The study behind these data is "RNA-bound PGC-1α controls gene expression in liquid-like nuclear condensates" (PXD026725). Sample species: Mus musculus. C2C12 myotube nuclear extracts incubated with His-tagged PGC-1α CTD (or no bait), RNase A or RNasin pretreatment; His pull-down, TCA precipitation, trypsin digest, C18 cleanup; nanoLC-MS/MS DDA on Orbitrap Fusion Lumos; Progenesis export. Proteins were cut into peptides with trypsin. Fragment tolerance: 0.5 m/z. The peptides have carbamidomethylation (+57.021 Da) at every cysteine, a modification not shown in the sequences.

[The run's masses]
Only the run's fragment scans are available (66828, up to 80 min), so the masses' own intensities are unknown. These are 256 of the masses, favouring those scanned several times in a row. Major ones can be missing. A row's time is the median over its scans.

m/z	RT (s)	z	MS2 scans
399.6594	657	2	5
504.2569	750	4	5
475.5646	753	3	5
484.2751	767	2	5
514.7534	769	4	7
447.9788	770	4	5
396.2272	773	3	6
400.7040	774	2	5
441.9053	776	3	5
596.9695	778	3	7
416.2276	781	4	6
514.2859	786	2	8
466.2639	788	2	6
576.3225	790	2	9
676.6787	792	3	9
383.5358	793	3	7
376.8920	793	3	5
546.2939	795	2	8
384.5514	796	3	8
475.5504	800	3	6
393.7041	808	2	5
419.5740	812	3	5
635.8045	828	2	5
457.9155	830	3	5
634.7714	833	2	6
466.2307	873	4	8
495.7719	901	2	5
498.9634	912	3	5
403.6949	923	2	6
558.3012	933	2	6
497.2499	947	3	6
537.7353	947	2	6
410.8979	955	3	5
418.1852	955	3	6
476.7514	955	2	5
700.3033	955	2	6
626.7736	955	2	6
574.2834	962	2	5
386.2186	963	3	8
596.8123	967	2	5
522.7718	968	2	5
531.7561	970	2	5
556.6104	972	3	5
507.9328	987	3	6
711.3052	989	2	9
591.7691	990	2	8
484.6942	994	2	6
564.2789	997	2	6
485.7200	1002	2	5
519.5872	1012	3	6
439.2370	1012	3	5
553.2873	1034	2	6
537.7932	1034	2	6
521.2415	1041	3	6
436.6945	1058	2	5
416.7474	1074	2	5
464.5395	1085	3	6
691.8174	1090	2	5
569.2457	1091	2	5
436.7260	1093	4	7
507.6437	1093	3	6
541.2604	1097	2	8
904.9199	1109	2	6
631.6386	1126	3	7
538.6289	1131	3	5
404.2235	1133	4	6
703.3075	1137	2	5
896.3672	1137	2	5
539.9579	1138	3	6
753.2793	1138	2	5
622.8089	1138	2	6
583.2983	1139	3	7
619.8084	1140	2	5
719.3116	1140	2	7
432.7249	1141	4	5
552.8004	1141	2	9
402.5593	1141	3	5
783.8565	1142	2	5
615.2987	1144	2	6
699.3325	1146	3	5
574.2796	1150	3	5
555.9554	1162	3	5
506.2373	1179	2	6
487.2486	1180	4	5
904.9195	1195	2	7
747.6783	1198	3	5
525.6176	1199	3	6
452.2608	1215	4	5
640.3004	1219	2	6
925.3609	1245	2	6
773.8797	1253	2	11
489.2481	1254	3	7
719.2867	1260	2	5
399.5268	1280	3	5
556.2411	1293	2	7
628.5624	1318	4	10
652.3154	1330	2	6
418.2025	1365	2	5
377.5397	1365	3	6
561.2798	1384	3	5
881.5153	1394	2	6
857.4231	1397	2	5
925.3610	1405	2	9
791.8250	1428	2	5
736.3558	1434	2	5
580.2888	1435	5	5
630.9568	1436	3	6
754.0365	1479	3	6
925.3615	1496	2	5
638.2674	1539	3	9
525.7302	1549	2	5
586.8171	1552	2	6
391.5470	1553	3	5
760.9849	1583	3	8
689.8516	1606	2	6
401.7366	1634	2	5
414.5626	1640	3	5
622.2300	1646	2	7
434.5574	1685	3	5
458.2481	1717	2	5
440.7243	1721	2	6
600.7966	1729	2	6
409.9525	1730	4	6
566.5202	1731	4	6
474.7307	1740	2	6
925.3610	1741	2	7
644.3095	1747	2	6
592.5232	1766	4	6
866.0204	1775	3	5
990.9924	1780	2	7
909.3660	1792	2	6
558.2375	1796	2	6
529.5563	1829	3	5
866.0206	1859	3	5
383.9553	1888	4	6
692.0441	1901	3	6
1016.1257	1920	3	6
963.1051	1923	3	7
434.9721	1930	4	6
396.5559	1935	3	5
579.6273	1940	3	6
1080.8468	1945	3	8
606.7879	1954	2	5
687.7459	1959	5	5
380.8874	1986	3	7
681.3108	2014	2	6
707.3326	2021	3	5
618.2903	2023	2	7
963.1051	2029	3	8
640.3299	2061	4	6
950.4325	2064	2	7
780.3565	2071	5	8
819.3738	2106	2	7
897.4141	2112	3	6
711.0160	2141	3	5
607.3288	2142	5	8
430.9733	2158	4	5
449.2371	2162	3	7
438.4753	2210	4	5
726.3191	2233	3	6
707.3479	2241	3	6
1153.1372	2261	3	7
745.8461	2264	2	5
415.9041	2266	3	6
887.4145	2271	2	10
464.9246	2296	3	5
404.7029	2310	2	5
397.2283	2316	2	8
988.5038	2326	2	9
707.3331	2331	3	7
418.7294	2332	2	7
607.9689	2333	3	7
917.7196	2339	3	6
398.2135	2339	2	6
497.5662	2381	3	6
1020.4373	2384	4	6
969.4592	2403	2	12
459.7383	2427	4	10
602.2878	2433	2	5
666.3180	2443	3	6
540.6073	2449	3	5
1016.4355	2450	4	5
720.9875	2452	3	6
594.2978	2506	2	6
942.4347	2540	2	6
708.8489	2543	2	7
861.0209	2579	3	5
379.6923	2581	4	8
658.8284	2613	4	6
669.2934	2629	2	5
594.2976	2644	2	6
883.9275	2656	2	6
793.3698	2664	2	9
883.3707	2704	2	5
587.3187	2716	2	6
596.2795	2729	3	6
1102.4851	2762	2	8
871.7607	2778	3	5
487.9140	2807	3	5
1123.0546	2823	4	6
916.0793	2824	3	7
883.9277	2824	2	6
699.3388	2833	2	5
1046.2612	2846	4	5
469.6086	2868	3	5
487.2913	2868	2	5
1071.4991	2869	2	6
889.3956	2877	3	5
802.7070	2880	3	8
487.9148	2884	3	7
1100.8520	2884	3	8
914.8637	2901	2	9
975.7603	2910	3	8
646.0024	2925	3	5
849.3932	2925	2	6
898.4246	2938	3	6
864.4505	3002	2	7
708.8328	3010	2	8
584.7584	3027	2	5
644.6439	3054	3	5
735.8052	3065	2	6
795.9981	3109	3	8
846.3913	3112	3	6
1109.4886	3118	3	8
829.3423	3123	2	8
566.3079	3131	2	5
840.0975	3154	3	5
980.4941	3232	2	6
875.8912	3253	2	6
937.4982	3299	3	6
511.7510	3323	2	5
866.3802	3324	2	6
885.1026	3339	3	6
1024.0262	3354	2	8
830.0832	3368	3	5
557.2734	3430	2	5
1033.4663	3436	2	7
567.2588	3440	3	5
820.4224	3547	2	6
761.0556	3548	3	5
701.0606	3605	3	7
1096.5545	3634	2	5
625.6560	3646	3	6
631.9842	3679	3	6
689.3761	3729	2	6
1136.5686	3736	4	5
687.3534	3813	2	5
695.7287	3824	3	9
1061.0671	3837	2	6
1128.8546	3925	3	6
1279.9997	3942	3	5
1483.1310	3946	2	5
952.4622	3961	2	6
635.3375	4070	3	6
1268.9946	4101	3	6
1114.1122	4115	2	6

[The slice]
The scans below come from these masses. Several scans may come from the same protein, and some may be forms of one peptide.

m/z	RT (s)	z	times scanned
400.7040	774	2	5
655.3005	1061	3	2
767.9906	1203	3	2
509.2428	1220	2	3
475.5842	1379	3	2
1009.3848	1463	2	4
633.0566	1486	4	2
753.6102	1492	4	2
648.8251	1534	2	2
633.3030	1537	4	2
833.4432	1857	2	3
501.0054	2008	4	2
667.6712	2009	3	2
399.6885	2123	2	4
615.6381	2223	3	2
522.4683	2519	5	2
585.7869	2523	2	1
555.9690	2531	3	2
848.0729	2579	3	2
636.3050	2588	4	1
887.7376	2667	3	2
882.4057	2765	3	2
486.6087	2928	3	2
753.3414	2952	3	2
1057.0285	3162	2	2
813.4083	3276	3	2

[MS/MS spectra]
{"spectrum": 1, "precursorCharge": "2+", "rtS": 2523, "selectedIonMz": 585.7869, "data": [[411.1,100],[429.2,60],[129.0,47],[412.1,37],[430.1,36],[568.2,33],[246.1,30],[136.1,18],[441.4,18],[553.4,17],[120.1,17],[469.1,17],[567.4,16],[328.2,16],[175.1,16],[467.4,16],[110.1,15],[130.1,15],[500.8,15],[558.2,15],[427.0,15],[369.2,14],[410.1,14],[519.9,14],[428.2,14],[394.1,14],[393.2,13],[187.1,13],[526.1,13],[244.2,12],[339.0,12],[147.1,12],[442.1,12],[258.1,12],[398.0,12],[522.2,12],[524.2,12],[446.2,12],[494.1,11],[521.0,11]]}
Peptide candidates: unidentified

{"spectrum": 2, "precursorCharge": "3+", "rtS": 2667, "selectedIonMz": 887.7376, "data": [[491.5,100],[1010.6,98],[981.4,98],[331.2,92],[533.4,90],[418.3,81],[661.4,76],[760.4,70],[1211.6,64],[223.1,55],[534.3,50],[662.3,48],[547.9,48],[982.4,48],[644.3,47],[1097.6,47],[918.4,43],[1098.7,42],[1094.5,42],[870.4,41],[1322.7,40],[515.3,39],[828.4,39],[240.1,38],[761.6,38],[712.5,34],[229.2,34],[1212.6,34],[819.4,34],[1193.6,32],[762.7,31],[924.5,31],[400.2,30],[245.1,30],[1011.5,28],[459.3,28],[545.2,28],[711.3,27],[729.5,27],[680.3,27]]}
Peptide candidates:
1. M[Oxidation]QKEFGEDLVEQNSSYVQDSPSK (99%)
Matched peaks: 331.2: y(3) | 418.3: y(4) | 491.5: b(8)++ | 515.3: b(4)-H2O or y(5)-H2O | 533.4: y(5) | 547.9: b(9)++ | 661.4: y(6) | 680.3: b(5) | 760.4: y(7) | 761.6: y(7) isotope | 981.4: b(8) | 982.4: b(8) isotope | 1010.6: y(9) | 1011.5: y(9) isotope | 1094.5: b(9) | 1097.6: y(10) | 1193.6: b(10) or y(21)++ | 1211.6: y(11) | 1212.6: y(11) isotope | 1322.7: b(11)

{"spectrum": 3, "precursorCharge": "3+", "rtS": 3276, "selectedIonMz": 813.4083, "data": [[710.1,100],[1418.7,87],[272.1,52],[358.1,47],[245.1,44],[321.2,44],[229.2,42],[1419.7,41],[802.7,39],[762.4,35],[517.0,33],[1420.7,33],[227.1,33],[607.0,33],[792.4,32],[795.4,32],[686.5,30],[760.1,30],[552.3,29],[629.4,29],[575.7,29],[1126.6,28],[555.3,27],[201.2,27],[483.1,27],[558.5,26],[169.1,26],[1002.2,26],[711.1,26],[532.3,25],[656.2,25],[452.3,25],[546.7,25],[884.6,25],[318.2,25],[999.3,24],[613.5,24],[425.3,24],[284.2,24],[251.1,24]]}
Peptide candidates:
1. IDELSLYSVPEGQSKYVEEPR (99%)
Matched peaks: 201.2: a(2) or y(3)++ | 229.2: b(2) | 272.1: y(2) | 358.1: b(3) | 629.4: y(5) | 710.1: y(12)++ | 760.1: b(14)++ | 792.4: y(6) | 802.7: y(14)++ | 884.6: y(15)++ | 1418.7: y(12) | 1419.7: y(12) isotope

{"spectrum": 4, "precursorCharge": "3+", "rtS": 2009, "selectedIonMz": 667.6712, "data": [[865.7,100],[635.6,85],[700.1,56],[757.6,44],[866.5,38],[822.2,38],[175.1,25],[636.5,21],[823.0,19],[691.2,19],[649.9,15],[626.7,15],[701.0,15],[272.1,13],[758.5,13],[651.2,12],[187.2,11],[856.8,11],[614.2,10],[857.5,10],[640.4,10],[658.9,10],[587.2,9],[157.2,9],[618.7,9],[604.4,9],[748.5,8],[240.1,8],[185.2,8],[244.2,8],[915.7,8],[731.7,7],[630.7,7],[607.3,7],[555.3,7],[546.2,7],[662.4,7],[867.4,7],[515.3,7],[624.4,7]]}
Peptide candidates:
1. GDVSEDEPSLGRLNQTKR (90%)
Matched peaks: 157.2: y(1)-H2O | 175.1: y(1) | 244.2: a(3) | 272.1: b(3) | 587.2: y(10)++ | 635.6: y(11)++ | 700.1: y(12)++ | 748.5: y(13)-H2O++ | 757.6: y(13)++ | 822.2: y(14)++ | 865.7: y(15)++ | 915.7: y(7)

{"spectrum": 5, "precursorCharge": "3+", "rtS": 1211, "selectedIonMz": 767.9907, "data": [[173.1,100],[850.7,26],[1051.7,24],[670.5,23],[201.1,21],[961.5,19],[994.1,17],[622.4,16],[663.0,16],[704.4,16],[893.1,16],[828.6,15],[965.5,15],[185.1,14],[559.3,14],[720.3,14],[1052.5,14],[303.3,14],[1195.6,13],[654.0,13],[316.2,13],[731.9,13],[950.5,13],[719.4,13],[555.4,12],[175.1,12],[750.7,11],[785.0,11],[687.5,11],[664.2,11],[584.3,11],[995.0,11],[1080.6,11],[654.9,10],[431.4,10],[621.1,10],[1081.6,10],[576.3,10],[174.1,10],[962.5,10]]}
Peptide candidates:
1. SLDSDESEDEDDDYQQKRK (99%)
Matched peaks: 173.1: a(2) | 201.1: b(2) | 303.3: y(2) | 316.2: b(3) | 431.4: y(3) | 559.3: y(4) | 663.0: y(10)++ or y(16)+++ | 670.5: y(5)-NH3 | 687.5: y(5) | 719.4: b(18)+++ | 720.3: y(11)++ | 785.0: y(12)++ | 828.6: y(13)++ | 893.1: y(14)++ | 950.5: y(15)++ | 965.5: y(7) | 994.1: y(16)++ | 1051.7: y(17)++ | 1080.6: y(8) | 1195.6: y(9)

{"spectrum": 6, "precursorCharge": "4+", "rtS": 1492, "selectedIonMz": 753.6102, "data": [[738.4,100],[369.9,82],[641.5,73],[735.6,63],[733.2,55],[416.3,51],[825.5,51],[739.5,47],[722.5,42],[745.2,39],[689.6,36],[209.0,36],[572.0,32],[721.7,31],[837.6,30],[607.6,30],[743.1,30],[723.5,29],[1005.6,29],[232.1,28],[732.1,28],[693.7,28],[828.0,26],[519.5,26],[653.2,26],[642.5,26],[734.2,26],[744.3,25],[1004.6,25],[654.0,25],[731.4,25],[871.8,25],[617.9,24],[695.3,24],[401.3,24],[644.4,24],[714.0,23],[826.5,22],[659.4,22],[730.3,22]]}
Peptide candidates:
1. GSQGAIPPPDKAQHNDSEQTQSPPQPGSR (60%)
Matched peaks: 369.9: y(7)++ | 401.3: b(5) | 416.3: y(4) | 641.5: y(6) | 642.5: y(6) isotope | 738.4: y(7) | 739.5: y(7) isotope | 825.5: y(8) | 826.5: y(8) isotope

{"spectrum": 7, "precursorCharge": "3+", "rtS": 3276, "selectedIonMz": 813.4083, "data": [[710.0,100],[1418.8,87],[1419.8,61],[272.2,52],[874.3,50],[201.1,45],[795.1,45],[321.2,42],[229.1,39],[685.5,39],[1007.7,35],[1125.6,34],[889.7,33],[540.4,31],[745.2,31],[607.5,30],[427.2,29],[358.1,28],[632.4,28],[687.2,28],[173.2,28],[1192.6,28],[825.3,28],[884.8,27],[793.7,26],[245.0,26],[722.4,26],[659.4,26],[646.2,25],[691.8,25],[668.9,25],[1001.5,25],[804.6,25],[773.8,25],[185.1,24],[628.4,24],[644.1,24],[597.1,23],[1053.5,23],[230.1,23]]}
Same precursor as scan 3 and at about the same time. The peaks in common include scan 3's b(2), b(3), y(2), y(12), y(12)++ and y(15)++.
Peptide candidates:
1. IDELSLYSVPEGQSKYVEEPR (90%)
Matched peaks: 201.1: a(2) | 229.1: b(2) | 272.2: y(2) | 358.1: b(3) | 597.1: y(10)++ | 710.0: y(12)++ | 884.8: y(15)++ | 1007.7: y(8) | 1192.6: y(10) | 1418.8: y(12) | 1419.8: y(12) isotope

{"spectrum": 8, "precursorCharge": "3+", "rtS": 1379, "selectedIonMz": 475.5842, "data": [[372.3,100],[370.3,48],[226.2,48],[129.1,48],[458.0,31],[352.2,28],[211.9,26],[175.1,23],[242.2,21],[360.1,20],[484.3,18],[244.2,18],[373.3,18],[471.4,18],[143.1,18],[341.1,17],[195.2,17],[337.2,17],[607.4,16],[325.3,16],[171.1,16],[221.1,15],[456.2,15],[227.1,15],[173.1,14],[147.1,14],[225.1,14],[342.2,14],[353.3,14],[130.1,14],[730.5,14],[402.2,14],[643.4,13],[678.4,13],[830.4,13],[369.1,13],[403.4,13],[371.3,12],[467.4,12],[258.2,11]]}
Peptide candidates:
1. KLQPQDDEVPQK (99%)
Matched peaks: 129.1: y(1)-H2O | 147.1: y(1) | 242.2: b(2) | 258.2: y(2)-NH3 | 352.2: b(3)-H2O | 370.3: b(3) | 371.3: b(3) isotope | 372.3: y(3) | 373.3: y(3) isotope | 467.4: b(4) | 471.4: y(4) | 830.4: y(7)

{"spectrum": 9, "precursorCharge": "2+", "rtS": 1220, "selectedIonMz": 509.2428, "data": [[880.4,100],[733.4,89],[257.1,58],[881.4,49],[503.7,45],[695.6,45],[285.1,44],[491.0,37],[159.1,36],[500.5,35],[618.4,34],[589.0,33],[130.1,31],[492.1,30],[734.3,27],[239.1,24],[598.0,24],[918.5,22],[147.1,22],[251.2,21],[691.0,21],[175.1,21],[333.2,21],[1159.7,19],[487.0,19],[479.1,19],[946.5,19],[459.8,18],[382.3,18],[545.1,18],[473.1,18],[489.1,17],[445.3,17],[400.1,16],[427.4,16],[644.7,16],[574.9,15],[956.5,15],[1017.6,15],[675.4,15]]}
Peptide candidates:
1. HFDETVNR (85%)
Matched peaks: 175.1: y(1) | 257.1: a(2) | 285.1: b(2) | 382.3: b(3)-H2O | 400.1: b(3) | 500.5: precursor-H2O++ | 618.4: y(5) | 733.4: y(6) | 734.3: y(6) isotope | 880.4: y(7) | 881.4: y(7) isotope

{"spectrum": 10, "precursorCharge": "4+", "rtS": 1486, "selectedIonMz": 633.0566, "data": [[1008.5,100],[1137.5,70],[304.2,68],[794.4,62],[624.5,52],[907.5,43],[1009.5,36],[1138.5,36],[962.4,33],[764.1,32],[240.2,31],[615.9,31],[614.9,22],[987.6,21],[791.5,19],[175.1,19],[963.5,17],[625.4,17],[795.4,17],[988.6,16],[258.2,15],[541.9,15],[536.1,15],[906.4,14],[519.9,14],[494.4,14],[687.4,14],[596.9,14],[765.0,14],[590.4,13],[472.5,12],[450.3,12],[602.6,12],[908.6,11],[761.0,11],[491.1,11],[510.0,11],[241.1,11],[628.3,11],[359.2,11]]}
Peptide candidates:
1. SQPNHTPSGPPGPSSNPVSNGKETR (90%)
Matched peaks: 175.1: y(1) | 258.2: y(2)-H2O | 494.4: y(9)++ | 510.0: y(15)+++ | 590.4: y(5) | 628.3: b(13)++ | 764.1: y(15)++ | 791.5: y(7) | 906.4: b(9) | 987.6: y(9) | 988.6: y(9) isotope

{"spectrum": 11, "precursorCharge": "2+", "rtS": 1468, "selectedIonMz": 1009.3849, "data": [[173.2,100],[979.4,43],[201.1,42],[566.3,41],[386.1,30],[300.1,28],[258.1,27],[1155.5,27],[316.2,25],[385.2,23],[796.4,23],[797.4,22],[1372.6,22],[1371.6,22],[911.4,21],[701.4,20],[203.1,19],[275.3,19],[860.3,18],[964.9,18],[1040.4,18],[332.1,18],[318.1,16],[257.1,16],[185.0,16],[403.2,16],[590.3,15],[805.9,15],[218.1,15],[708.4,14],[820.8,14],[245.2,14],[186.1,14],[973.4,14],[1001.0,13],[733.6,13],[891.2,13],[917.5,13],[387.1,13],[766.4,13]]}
Against scan 5, this peptide measures about 284.20 Da lighter. Recurring here: that scan's b(2) and b(3). Shifted by that mass: scan 5's y(4) to 275.3 (y(2) here), y(8) to 796.4 (y(6) here), y(9) to 911.4 (y(7) here).
Peptide candidates:
1. SLDSDESEDEDDDYQQK (99%)
Matched peaks: 173.2: a(2) | 201.1: b(2) | 257.1: y(2)-H2O | 275.3: y(2) | 316.2: b(3) | 385.2: b(4)-H2O | 403.2: b(4) or y(3) | 566.3: y(4) | 796.4: y(6) | 911.4: y(7) | 1040.4: y(8) | 1155.5: y(9) | 1371.6: y(11) | 1372.6: y(11) isotope

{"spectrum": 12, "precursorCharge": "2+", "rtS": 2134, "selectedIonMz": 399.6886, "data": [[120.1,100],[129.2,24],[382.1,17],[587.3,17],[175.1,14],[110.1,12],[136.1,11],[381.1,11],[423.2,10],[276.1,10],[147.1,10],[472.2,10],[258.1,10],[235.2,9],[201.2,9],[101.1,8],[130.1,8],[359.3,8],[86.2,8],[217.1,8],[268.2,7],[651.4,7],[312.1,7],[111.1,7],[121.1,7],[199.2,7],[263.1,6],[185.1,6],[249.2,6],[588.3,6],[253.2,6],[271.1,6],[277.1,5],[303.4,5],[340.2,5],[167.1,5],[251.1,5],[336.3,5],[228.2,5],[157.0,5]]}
Peptide candidates: none found

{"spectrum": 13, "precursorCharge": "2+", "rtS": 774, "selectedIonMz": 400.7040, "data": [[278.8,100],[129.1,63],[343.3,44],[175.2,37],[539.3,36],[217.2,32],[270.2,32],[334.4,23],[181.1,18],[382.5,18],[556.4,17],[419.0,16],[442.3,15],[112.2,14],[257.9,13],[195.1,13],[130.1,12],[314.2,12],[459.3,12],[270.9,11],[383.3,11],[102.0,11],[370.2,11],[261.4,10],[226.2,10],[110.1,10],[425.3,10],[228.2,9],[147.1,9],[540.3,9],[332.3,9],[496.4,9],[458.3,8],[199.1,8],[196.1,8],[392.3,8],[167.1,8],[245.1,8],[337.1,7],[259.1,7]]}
Peptide candidates: no peptide assigned

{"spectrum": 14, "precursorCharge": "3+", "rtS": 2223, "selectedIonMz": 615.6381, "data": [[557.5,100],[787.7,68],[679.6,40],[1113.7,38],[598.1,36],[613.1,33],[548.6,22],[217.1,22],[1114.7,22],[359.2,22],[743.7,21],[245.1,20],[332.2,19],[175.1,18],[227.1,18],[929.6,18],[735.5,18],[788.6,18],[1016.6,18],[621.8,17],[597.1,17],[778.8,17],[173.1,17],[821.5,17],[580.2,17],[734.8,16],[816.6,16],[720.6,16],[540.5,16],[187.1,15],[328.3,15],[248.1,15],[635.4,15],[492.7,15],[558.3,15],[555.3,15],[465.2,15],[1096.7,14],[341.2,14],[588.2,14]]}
Relative to scan 4, this peptide measures about 156.10 Da lighter. Moved by the same mass, divided by the ion's charge: scan 4's y(11)++ to 557.5 (y(10)++ here), y(13)++ to 679.6 (y(12)++ here), y(15)++ to 787.7 (y(14)++ here).
Peptide candidates:
1. GDVSEDEPSLGRLNQTK (99%)
Matched peaks: 173.1: b(2) | 248.1: y(2) | 341.2: b(4)-H2O | 359.2: b(4) | 465.2: y(8)++ | 557.5: y(10)++ | 613.1: b(12)-H2O++ or y(11)-H2O++ | 621.8: b(12)++ or y(11)++ | 679.6: y(12)++ | 735.5: b(14)++ | 787.7: y(14)++ | 816.6: y(7) | 929.6: y(8) | 1016.6: y(9) | 1096.7: y(10)-NH3 | 1113.7: y(10) | 1114.7: y(10) isotope

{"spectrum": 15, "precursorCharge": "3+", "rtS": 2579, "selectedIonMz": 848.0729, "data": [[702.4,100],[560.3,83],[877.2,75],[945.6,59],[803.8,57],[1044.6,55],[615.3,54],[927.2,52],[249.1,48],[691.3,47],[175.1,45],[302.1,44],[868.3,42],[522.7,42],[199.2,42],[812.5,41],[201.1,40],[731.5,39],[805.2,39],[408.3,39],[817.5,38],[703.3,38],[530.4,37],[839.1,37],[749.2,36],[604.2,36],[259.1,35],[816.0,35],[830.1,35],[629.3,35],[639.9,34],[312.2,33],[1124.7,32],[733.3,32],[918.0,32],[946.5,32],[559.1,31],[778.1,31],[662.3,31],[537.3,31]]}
Peptide candidates:
1. EFGEDLVEQNSSYVQDSPSKKR (90%)
Matched peaks: 175.1: y(1) | 249.1: a(2) | 259.1: b(2)-H2O | 615.3: y(5) | 691.3: b(6) | 702.4: y(6) | 703.3: y(6) isotope | 805.2: y(21)+++ | 812.5: y(14)++ | 817.5: y(7) | 877.2: y(15)++ | 945.6: y(8) | 946.5: y(8) isotope | 1044.6: y(9)

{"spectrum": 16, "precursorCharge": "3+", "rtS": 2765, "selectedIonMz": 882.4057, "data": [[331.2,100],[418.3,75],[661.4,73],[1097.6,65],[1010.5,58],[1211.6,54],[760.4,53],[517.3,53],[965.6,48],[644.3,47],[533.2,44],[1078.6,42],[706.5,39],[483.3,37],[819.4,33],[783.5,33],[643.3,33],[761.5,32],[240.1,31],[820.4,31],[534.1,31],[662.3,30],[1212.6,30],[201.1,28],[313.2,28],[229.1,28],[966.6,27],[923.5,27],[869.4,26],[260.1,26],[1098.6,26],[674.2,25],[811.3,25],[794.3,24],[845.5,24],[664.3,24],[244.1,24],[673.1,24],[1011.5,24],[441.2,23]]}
Compared with scan 2, this peptide measures about 16.00 Da lighter. Recurring here: scan 2's y(3), y(4), y(5), y(6), y(7), y(9), y(10) and y(11). Shifted by that mass, divided by the ion's charge: scan 2's b(5) to 664.3, b(8) to 965.6, b(8)++ to 483.3, b(9) to 1078.6.
Peptide candidates:
1. MQKEFGEDLVEQNSSYVQDSPSK (99%)
Matched peaks: 260.1: b(2) | 313.2: y(3)-H2O | 331.2: y(3) | 418.3: y(4) | 483.3: b(8)++ | 517.3: b(4) | 533.2: y(5) | 661.4: y(6) | 662.3: y(6) isotope | 664.3: b(5) | 760.4: y(7) | 761.5: y(7) isotope | 923.5: y(8) | 965.6: b(8) | 966.6: b(8) isotope | 1010.5: y(9) | 1011.5: y(9) isotope | 1078.6: b(9) | 1097.6: y(10) | 1098.6: y(10) isotope | 1211.6: y(11) | 1212.6: y(11) isotope

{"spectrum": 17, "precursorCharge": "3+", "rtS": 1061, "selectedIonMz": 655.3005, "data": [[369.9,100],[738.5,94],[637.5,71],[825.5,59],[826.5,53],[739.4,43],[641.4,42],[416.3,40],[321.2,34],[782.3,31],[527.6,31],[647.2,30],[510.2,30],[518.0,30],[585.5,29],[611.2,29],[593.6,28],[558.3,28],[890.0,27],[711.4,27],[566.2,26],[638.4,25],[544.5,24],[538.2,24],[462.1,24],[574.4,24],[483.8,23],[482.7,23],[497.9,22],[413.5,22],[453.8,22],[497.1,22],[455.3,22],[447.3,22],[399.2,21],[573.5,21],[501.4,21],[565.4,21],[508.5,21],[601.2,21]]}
Peptide candidates:
1. AQHNDSEQTQSPPQPGSR (90%)
Matched peaks: 321.2: y(6)++ | 369.9: y(7)++ | 399.2: y(4)-NH3 | 413.5: y(8)++ | 416.3: y(4) | 527.6: y(10)++ | 544.5: y(5) | 566.2: b(5) | 641.4: y(6) | 738.5: y(7) | 739.4: y(7) isotope | 782.3: b(7) | 825.5: y(8)

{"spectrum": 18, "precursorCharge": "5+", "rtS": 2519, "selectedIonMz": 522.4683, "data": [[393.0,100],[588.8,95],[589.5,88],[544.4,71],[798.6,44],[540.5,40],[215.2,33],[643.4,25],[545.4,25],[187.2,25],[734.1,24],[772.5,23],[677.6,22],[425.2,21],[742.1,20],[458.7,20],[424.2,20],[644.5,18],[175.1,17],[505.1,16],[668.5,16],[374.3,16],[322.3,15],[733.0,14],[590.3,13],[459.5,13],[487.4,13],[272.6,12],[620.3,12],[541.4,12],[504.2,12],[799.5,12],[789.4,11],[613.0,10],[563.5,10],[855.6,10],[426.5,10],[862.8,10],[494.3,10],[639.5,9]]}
Peptide candidates:
1. LEEGHSSAVAAHYNELQEVGLAKR (90%)
Matched peaks: 175.1: y(1) | 215.2: a(2) | 322.3: y(6)++ | 374.3: y(3) | 487.4: y(4) | 544.4: y(5) | 545.4: y(5) isotope | 643.4: y(6) | 734.1: b(14)++ | 772.5: y(7) | 789.4: b(15)-H2O++ or y(22)+++ | 798.6: b(15)++

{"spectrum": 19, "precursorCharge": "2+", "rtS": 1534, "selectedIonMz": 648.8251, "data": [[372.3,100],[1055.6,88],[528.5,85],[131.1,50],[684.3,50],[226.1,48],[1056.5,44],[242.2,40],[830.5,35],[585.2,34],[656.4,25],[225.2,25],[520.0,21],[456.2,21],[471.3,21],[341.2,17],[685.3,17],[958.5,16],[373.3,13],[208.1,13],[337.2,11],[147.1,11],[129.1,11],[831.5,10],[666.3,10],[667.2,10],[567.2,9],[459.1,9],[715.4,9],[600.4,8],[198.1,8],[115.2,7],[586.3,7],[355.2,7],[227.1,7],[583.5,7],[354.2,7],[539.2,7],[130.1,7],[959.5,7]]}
Compared with scan 8, this peptide measures about 128.10 Da lighter. Shared peaks include that scan's y(1), y(3), y(4) and y(7). Moved by the same mass: that scan's b(3) to 242.2 (b(2) here).
Peptide candidates:
1. LQPQDDEVPQK (99%)
Matched peaks: 129.1: y(1)-H2O | 147.1: y(1) | 225.2: b(2)-NH3 | 242.2: b(2) | 354.2: y(3)-H2O | 355.2: y(3)-NH3 | 372.3: y(3) | 373.3: y(3) isotope | 471.3: y(4) | 528.5: y(9)++ | 600.4: y(5) | 715.4: y(6) | 830.5: y(7) | 831.5: y(7) isotope | 958.5: y(8) | 959.5: y(8) isotope | 1055.6: y(9) | 1056.5: y(9) isotope

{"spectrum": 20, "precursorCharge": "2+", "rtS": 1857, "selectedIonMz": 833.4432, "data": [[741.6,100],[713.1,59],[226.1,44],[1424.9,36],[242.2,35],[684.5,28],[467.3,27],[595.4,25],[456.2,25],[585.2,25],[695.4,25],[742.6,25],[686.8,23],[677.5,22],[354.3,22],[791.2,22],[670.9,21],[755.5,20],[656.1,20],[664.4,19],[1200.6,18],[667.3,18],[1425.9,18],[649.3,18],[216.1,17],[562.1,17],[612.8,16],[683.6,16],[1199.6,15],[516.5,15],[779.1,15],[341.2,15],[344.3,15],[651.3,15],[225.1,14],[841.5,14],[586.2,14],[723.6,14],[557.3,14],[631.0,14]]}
Compared with scan 19, the neutral mass is about 369.24 Da heavier. Recurring here: scan 19's b(2). Moved by the same mass, divided by the ion's charge: that scan's y(1) to 516.5 (y(4) here), y(3) to 741.6 (y(6) here), y(7) to 1199.6 (y(10) here), y(9) to 1424.9 (y(12) here), y(9)++ to 713.1 (y(12)++ here).
Peptide candidates:
1. LQPQDDEVPQKLQK (90%)
Matched peaks: 225.1: b(2)-NH3 | 242.2: b(2) | 467.3: b(4) | 516.5: y(4) | 664.4: y(11)++ | 713.1: y(12)++ | 723.6: y(6)-H2O | 741.6: y(6) | 742.6: y(6) isotope | 1199.6: y(10) | 1424.9: y(12) | 1425.9: y(12) isotope

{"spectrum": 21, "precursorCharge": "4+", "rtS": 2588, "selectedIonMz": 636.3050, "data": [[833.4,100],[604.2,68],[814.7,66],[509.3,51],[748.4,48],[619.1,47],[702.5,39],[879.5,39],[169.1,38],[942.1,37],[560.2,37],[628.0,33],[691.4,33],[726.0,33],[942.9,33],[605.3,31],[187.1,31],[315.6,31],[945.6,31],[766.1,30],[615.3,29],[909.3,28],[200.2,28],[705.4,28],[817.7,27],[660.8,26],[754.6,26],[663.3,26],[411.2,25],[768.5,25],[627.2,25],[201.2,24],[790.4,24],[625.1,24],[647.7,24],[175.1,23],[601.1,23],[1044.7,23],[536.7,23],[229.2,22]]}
Same neutral mass as scan 15, in a different charge state and at about the same time. The peaks in common include scan 15's y(1), y(5), y(6), y(7), y(8) and y(9).
Peptide candidates:
1. EFGEDLVEQNSSYVQDSPSKKR (98%)
Matched peaks: 175.1: y(1) | 615.3: y(5) | 625.1: b(11)++ | 663.3: a(6) | 691.4: b(6) or y(12)++ | 702.5: y(6) | 748.4: y(13)++ | 790.4: b(7) | 817.7: y(7) | 945.6: y(8) | 1044.7: y(9)

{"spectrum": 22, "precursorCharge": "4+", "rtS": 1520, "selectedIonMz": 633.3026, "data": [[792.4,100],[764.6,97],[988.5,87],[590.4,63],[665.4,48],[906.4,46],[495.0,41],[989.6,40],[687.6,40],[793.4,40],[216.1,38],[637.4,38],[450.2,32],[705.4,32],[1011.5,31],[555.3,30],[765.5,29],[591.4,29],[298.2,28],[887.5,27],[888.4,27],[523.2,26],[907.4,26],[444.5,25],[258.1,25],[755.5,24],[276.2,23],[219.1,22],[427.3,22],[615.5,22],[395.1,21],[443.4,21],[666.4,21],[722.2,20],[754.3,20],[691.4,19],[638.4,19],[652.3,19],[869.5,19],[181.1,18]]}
Peptide candidates:
1. SQPNHTPSGPPGPSSNPVSN[Deamidated]GKETR (95%)
Matched peaks: 216.1: b(2) | 276.2: y(2) | 427.3: b(4) | 495.0: y(9)++ | 590.4: y(5) | 591.4: y(5) isotope | 637.4: a(6) | 665.4: b(6) | 666.4: b(6) isotope | 687.6: y(13)++ | 705.4: y(6) | 755.5: y(15)-H2O++ | 764.6: y(15)++ | 792.4: y(7) | 793.4: y(7) isotope | 906.4: b(9) | 907.4: b(9) isotope | 988.5: y(9) | 989.6: y(9) isotope

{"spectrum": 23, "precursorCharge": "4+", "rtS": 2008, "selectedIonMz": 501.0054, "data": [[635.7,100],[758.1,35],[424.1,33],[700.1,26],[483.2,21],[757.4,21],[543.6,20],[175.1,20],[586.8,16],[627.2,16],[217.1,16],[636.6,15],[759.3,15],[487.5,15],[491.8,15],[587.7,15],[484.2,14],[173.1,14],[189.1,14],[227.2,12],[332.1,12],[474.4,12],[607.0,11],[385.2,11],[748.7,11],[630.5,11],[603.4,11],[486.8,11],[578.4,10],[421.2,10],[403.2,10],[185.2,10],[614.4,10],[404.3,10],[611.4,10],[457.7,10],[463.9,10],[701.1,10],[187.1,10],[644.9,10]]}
The same neutral mass as scan 4, in a different charge state and at about the same time. Recurring here: scan 4's y(1), y(10)++, y(11)++, y(12)++ and y(13)++.
Peptide candidates:
1. GDVSEDEPSLGRLNQTKR (99%)
Matched peaks: 173.1: b(2) | 175.1: y(1) | 424.1: y(11)+++ | 543.6: y(9)++ or b(11)++ | 586.8: y(10)++ | 603.4: b(6) | 635.7: y(11)++ | 700.1: y(12)++ | 757.4: y(13)++

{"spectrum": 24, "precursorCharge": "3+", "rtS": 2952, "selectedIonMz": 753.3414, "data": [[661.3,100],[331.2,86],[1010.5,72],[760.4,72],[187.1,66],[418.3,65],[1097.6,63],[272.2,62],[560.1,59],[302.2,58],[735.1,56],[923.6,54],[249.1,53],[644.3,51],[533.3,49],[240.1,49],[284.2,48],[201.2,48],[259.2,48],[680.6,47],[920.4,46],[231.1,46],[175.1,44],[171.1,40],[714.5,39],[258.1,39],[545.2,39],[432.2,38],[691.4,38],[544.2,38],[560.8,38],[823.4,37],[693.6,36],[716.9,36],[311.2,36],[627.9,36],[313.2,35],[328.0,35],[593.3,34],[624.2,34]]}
Relative to scan 21, this peptide measures about 284.19 Da lighter. Moved by the same mass: that scan's y(5) to 331.2 (y(3) here), y(6) to 418.3 (y(4) here), y(7) to 533.3 (y(5) here), y(8) to 661.3 (y(6) here), y(9) to 760.4 (y(7) here).
Peptide candidates:
1. EFGEDLVEQNSSYVQDSPSK (99%)
Matched peaks: 249.1: a(2) | 259.2: b(2)-H2O | 331.2: y(3) | 418.3: y(4) | 533.3: y(5) | 661.3: y(6) | 691.4: b(6) | 735.1: y(13)++ | 760.4: y(7) | 923.6: y(8) | 1010.5: y(9) | 1097.6: y(10)

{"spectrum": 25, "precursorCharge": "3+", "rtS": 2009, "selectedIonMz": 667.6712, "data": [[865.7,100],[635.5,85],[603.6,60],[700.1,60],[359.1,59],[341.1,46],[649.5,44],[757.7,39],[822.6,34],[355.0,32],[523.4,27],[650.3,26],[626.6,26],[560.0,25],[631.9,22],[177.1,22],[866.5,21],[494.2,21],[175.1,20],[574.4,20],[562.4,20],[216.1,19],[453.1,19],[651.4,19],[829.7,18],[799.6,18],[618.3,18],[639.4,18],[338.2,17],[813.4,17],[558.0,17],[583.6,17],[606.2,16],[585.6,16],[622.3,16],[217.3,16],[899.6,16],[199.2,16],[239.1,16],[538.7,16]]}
The same precursor as scan 4 and at about the same time. The peaks in common include scan 4's y(1), y(11)++, y(12)++, y(13)++ and y(15)++.
Peptide candidates:
1. GDVSEDEPSLGRLNQTKR (90%)
Matched peaks: 175.1: y(1) | 359.1: b(4) | 603.6: b(6) | 626.6: y(11)-H2O++ | 635.5: y(11)++ | 700.1: y(12)++ | 757.7: y(13)++ | 799.6: b(15)++ | 865.7: y(15)++

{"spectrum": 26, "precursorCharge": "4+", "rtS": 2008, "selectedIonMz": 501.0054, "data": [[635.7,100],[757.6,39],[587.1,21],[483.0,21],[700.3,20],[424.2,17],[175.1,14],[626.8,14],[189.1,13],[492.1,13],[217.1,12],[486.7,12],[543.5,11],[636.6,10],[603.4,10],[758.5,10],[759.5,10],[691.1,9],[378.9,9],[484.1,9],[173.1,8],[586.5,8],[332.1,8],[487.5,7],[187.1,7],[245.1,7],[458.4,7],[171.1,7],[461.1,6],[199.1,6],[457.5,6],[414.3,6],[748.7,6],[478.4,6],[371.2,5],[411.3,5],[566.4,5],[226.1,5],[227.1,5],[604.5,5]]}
The same precursor as scan 23 and at about the same time. Shared peaks include scan 23's b(2), b(6), y(1), y(10)++, y(11)++, y(11)+++, y(12)++ and y(13)++.
Peptide candidates:
1. GDVSEDEPSLGRLNQTKR (99%)
Matched peaks: 173.1: b(2) | 175.1: y(1) | 424.2: y(11)+++ | 486.7: y(8)++ | 543.5: y(9)++ | 587.1: y(10)++ | 603.4: b(6) | 604.5: b(6) isotope | 635.7: y(11)++ | 691.1: y(12)-H2O++ | 700.3: y(12)++ | 757.6: y(13)++

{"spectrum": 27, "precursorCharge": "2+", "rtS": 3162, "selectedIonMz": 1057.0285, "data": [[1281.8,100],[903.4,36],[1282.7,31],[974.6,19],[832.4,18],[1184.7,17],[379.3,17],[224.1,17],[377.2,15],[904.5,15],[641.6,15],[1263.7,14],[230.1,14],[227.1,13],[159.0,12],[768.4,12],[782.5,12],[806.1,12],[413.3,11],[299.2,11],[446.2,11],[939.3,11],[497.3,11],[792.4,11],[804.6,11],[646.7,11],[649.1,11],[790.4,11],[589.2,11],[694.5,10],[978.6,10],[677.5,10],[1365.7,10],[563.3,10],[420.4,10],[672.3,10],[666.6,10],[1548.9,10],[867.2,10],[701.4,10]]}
Peptide candidates:
1. TGAM[Oxidation]STGPLPPLAPEGESVASK (90%)
Matched peaks: 159.0: b(2) | 230.1: b(3) | 377.2: b(4) | 446.2: b(5)-H2O | 641.6: y(13)++ | 677.5: y(7) | 701.4: b(8)-H2O | 832.4: b(9) | 903.4: y(9) | 904.5: y(9) isotope | 974.6: y(10) | 1184.7: y(12) | 1263.7: y(13)-H2O | 1281.8: y(13) | 1282.7: y(13) isotope | 1548.9: y(16)

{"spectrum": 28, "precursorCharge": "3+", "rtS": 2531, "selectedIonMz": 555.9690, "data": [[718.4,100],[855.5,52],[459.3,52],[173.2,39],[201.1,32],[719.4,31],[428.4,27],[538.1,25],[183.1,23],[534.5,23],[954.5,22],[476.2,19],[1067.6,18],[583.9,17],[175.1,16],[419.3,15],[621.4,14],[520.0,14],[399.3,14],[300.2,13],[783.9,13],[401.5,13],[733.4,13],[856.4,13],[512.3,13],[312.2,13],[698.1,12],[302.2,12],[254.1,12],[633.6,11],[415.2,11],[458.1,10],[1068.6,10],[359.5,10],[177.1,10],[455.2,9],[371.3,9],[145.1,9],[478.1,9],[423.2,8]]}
Peptide candidates:
1. VTAEVVLVHPGGGSTSR (99%)
Matched peaks: 173.2: a(2) | 175.1: y(1) | 183.1: b(2)-H2O | 201.1: b(2) | 254.1: b(3)-H2O or y(5)++ | 419.3: y(9)-H2O++ | 428.4: y(9)++ | 478.1: y(10)++ | 534.5: y(11)++ | 583.9: y(12)++ | 621.4: y(7) | 633.6: y(13)++ | 698.1: y(14)++ | 718.4: y(8) | 719.4: y(8) isotope | 733.4: y(15)++ | 783.9: y(16)++ | 855.5: y(9) | 856.4: y(9) isotope | 954.5: y(10) | 1067.6: y(11) | 1068.6: y(11) isotope

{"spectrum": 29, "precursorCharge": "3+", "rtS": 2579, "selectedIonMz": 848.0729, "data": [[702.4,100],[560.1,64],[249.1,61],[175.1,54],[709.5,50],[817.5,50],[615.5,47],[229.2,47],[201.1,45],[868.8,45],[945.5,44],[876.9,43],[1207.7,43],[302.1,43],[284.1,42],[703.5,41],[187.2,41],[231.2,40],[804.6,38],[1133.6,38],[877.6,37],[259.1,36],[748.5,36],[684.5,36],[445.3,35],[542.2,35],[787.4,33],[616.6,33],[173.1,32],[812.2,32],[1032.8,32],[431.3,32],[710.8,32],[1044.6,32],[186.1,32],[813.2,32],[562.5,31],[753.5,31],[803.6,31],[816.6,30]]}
The same precursor as scan 15 and at about the same time. The peaks in common include that scan's y(1), y(5), y(6), y(7), y(8), y(9) and y(15)++.
Peptide candidates:
1. EFGEDLVEQNSSYVQDSPSKKR (99%)
Matched peaks: 175.1: y(1) | 249.1: a(2) | 259.1: b(2)-H2O | 431.3: y(3) | 542.2: y(14)+++ | 615.5: y(5) | 702.4: y(6) | 703.5: y(6) isotope | 748.5: y(13)++ | 817.5: y(7) | 876.9: y(15)++ | 945.5: y(8) | 1044.6: y(9) | 1133.6: y(20)++ | 1207.7: y(10)

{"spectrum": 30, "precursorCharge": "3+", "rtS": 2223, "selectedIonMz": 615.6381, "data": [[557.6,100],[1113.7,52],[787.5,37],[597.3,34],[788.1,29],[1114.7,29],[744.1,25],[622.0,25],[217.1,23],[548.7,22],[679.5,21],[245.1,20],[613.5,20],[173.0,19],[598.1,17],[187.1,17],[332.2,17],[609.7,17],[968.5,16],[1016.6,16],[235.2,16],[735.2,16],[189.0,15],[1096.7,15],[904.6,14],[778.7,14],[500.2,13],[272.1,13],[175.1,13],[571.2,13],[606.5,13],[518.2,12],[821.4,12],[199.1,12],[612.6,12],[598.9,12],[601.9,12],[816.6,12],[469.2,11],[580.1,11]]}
The same precursor as scan 14 and at about the same time. Recurring here: scan 14's b(2), y(7), y(9), y(10), y(10)++, y(12)++ and y(14)++.
Peptide candidates:
1. GDVSEDEPSLGRLNQTK (99%)
Matched peaks: 173.0: b(2) | 272.1: b(3) | 557.6: y(10)++ | 609.7: precursor-H2O+++ | 622.0: b(12)++ or y(11)++ | 679.5: y(12)++ | 744.1: y(13)++ | 778.7: y(14)-H2O++ | 787.5: y(14)++ | 816.6: y(7) | 1016.6: y(9) | 1096.7: y(10)-NH3 | 1113.7: y(10) | 1114.7: y(10) isotope

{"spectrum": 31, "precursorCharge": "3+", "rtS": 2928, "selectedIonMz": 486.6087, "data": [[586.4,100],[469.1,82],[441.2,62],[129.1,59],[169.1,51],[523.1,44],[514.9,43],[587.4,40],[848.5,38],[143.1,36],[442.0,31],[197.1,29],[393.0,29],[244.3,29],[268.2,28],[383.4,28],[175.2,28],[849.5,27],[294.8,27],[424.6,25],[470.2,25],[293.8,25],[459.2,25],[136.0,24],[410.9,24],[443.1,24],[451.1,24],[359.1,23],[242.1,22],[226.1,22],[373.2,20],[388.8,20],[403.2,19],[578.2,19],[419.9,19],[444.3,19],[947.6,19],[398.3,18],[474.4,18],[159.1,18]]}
Peptide candidates:
1. ATIQPVFDPSKVR (90%)
Matched peaks: 175.2: y(1) | 268.2: b(3)-H2O | 293.8: y(5)++ | 424.6: y(7)++ | 474.4: y(8)++ | 523.1: y(9)++ | 586.4: y(5) | 587.4: y(5) isotope | 848.5: y(7) | 947.6: y(8)

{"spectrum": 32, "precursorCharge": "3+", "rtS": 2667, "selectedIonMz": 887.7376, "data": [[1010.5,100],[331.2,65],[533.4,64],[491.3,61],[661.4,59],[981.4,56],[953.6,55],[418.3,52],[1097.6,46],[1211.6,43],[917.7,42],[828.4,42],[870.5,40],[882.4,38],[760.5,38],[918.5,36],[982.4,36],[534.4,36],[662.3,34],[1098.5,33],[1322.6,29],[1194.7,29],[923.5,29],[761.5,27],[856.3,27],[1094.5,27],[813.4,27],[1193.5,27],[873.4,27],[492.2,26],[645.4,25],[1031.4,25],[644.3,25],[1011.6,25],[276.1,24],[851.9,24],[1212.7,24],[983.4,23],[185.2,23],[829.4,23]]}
The same precursor as scan 2 and at about the same time. Recurring here: scan 2's y(3), y(4), y(5), y(6), y(7), y(9), y(10) and y(11).
Peptide candidates:
1. M[Oxidation]QKEFGEDLVEQNSSYVQDSPSK (99%)
Matched peaks: 276.1: b(2) | 331.2: y(3) | 418.3: y(4) | 491.3: b(8)++ | 533.4: y(5) | 644.3: y(6)-NH3 | 661.4: y(6) | 760.5: y(7) | 923.5: y(8) | 981.4: b(8) | 982.4: b(8) isotope | 1010.5: y(9) | 1011.6: y(9) isotope | 1094.5: b(9) | 1097.6: y(10) | 1098.5: y(10) isotope | 1193.5: y(21)++ or b(10) | 1194.7: y(11)-NH3 | 1211.6: y(11) | 1212.7: y(11) isotope | 1322.6: b(11)

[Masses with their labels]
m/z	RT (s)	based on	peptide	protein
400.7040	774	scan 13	not assigned	-
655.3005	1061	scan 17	AQHNDSEQTQSPPQPGSR	Grem1
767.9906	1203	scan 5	SLDSDESEDEDDDYQQKRK	Pdap1
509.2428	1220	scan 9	HFDETVNR	Rpn1
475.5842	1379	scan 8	KLQPQDDEVPQK	Rnmt
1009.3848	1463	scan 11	SLDSDESEDEDDDYQQK	Pdap1
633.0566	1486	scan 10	SQPNHTPSGPPGPSSNPVSNGKETR	Nabp2
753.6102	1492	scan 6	GSQGAIPPPDKAQHNDSEQTQSPPQPGSR (uncertain)	Grem1, if the peptide is right
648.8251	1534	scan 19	LQPQDDEVPQK	Rnmt
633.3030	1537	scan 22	SQPNHTPSGPPGPSSNPVSN[Deamidated]GKETR	Nabp2
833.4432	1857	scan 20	LQPQDDEVPQKLQK	Rnmt
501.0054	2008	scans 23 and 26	GDVSEDEPSLGRLNQTKR	Rnmt
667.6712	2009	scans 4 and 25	GDVSEDEPSLGRLNQTKR	Rnmt
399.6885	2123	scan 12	not assigned	-
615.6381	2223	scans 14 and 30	GDVSEDEPSLGRLNQTK	Rnmt
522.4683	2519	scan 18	LEEGHSSAVAAHYNELQEVGLAKR	Rnmt
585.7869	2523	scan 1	not assigned	-
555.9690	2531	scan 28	VTAEVVLVHPGGGSTSR	Rpn1
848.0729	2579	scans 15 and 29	EFGEDLVEQNSSYVQDSPSKKR	Rnmt
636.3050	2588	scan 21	EFGEDLVEQNSSYVQDSPSKKR	Rnmt
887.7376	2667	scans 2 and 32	M[Oxidation]QKEFGEDLVEQNSSYVQDSPSK	Rnmt
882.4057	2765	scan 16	MQKEFGEDLVEQNSSYVQDSPSK	Rnmt
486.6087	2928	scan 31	ATIQPVFDPSKVR	Flnc
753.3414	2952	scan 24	EFGEDLVEQNSSYVQDSPSK	Rnmt
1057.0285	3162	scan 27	TGAM[Oxidation]STGPLPPLAPEGESVASK	Ltbp3
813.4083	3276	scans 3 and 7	IDELSLYSVPEGQSKYVEEPR	Apoo

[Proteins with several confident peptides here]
- Scans 2, 4, 8, 14, 15, 16, 18, 19, 20, 21, 23, 24, 25, 26, 29, 30 and 32: 9 peptides of mRNA cap guanine-N(7) methyltransferase (Rnmt, Q9D0L8). These scans cover residues 45-69 and 97-153 of its 465 residues.
- Scans 5 and 11: 2 peptides of 28 kDa heat- and acid-stable phosphoprotein (Pdap1, Q3UHX2). These scans cover residues 57-75 of its 181 residues.
- Scans 9 and 28: 2 peptides of Dolichyl-diphosphooligosaccharide--protein glycosyltransferase subunit 1 (Rpn1, Q91YQ5). These scans cover residues 50-66 and 496-503 of its 608 residues.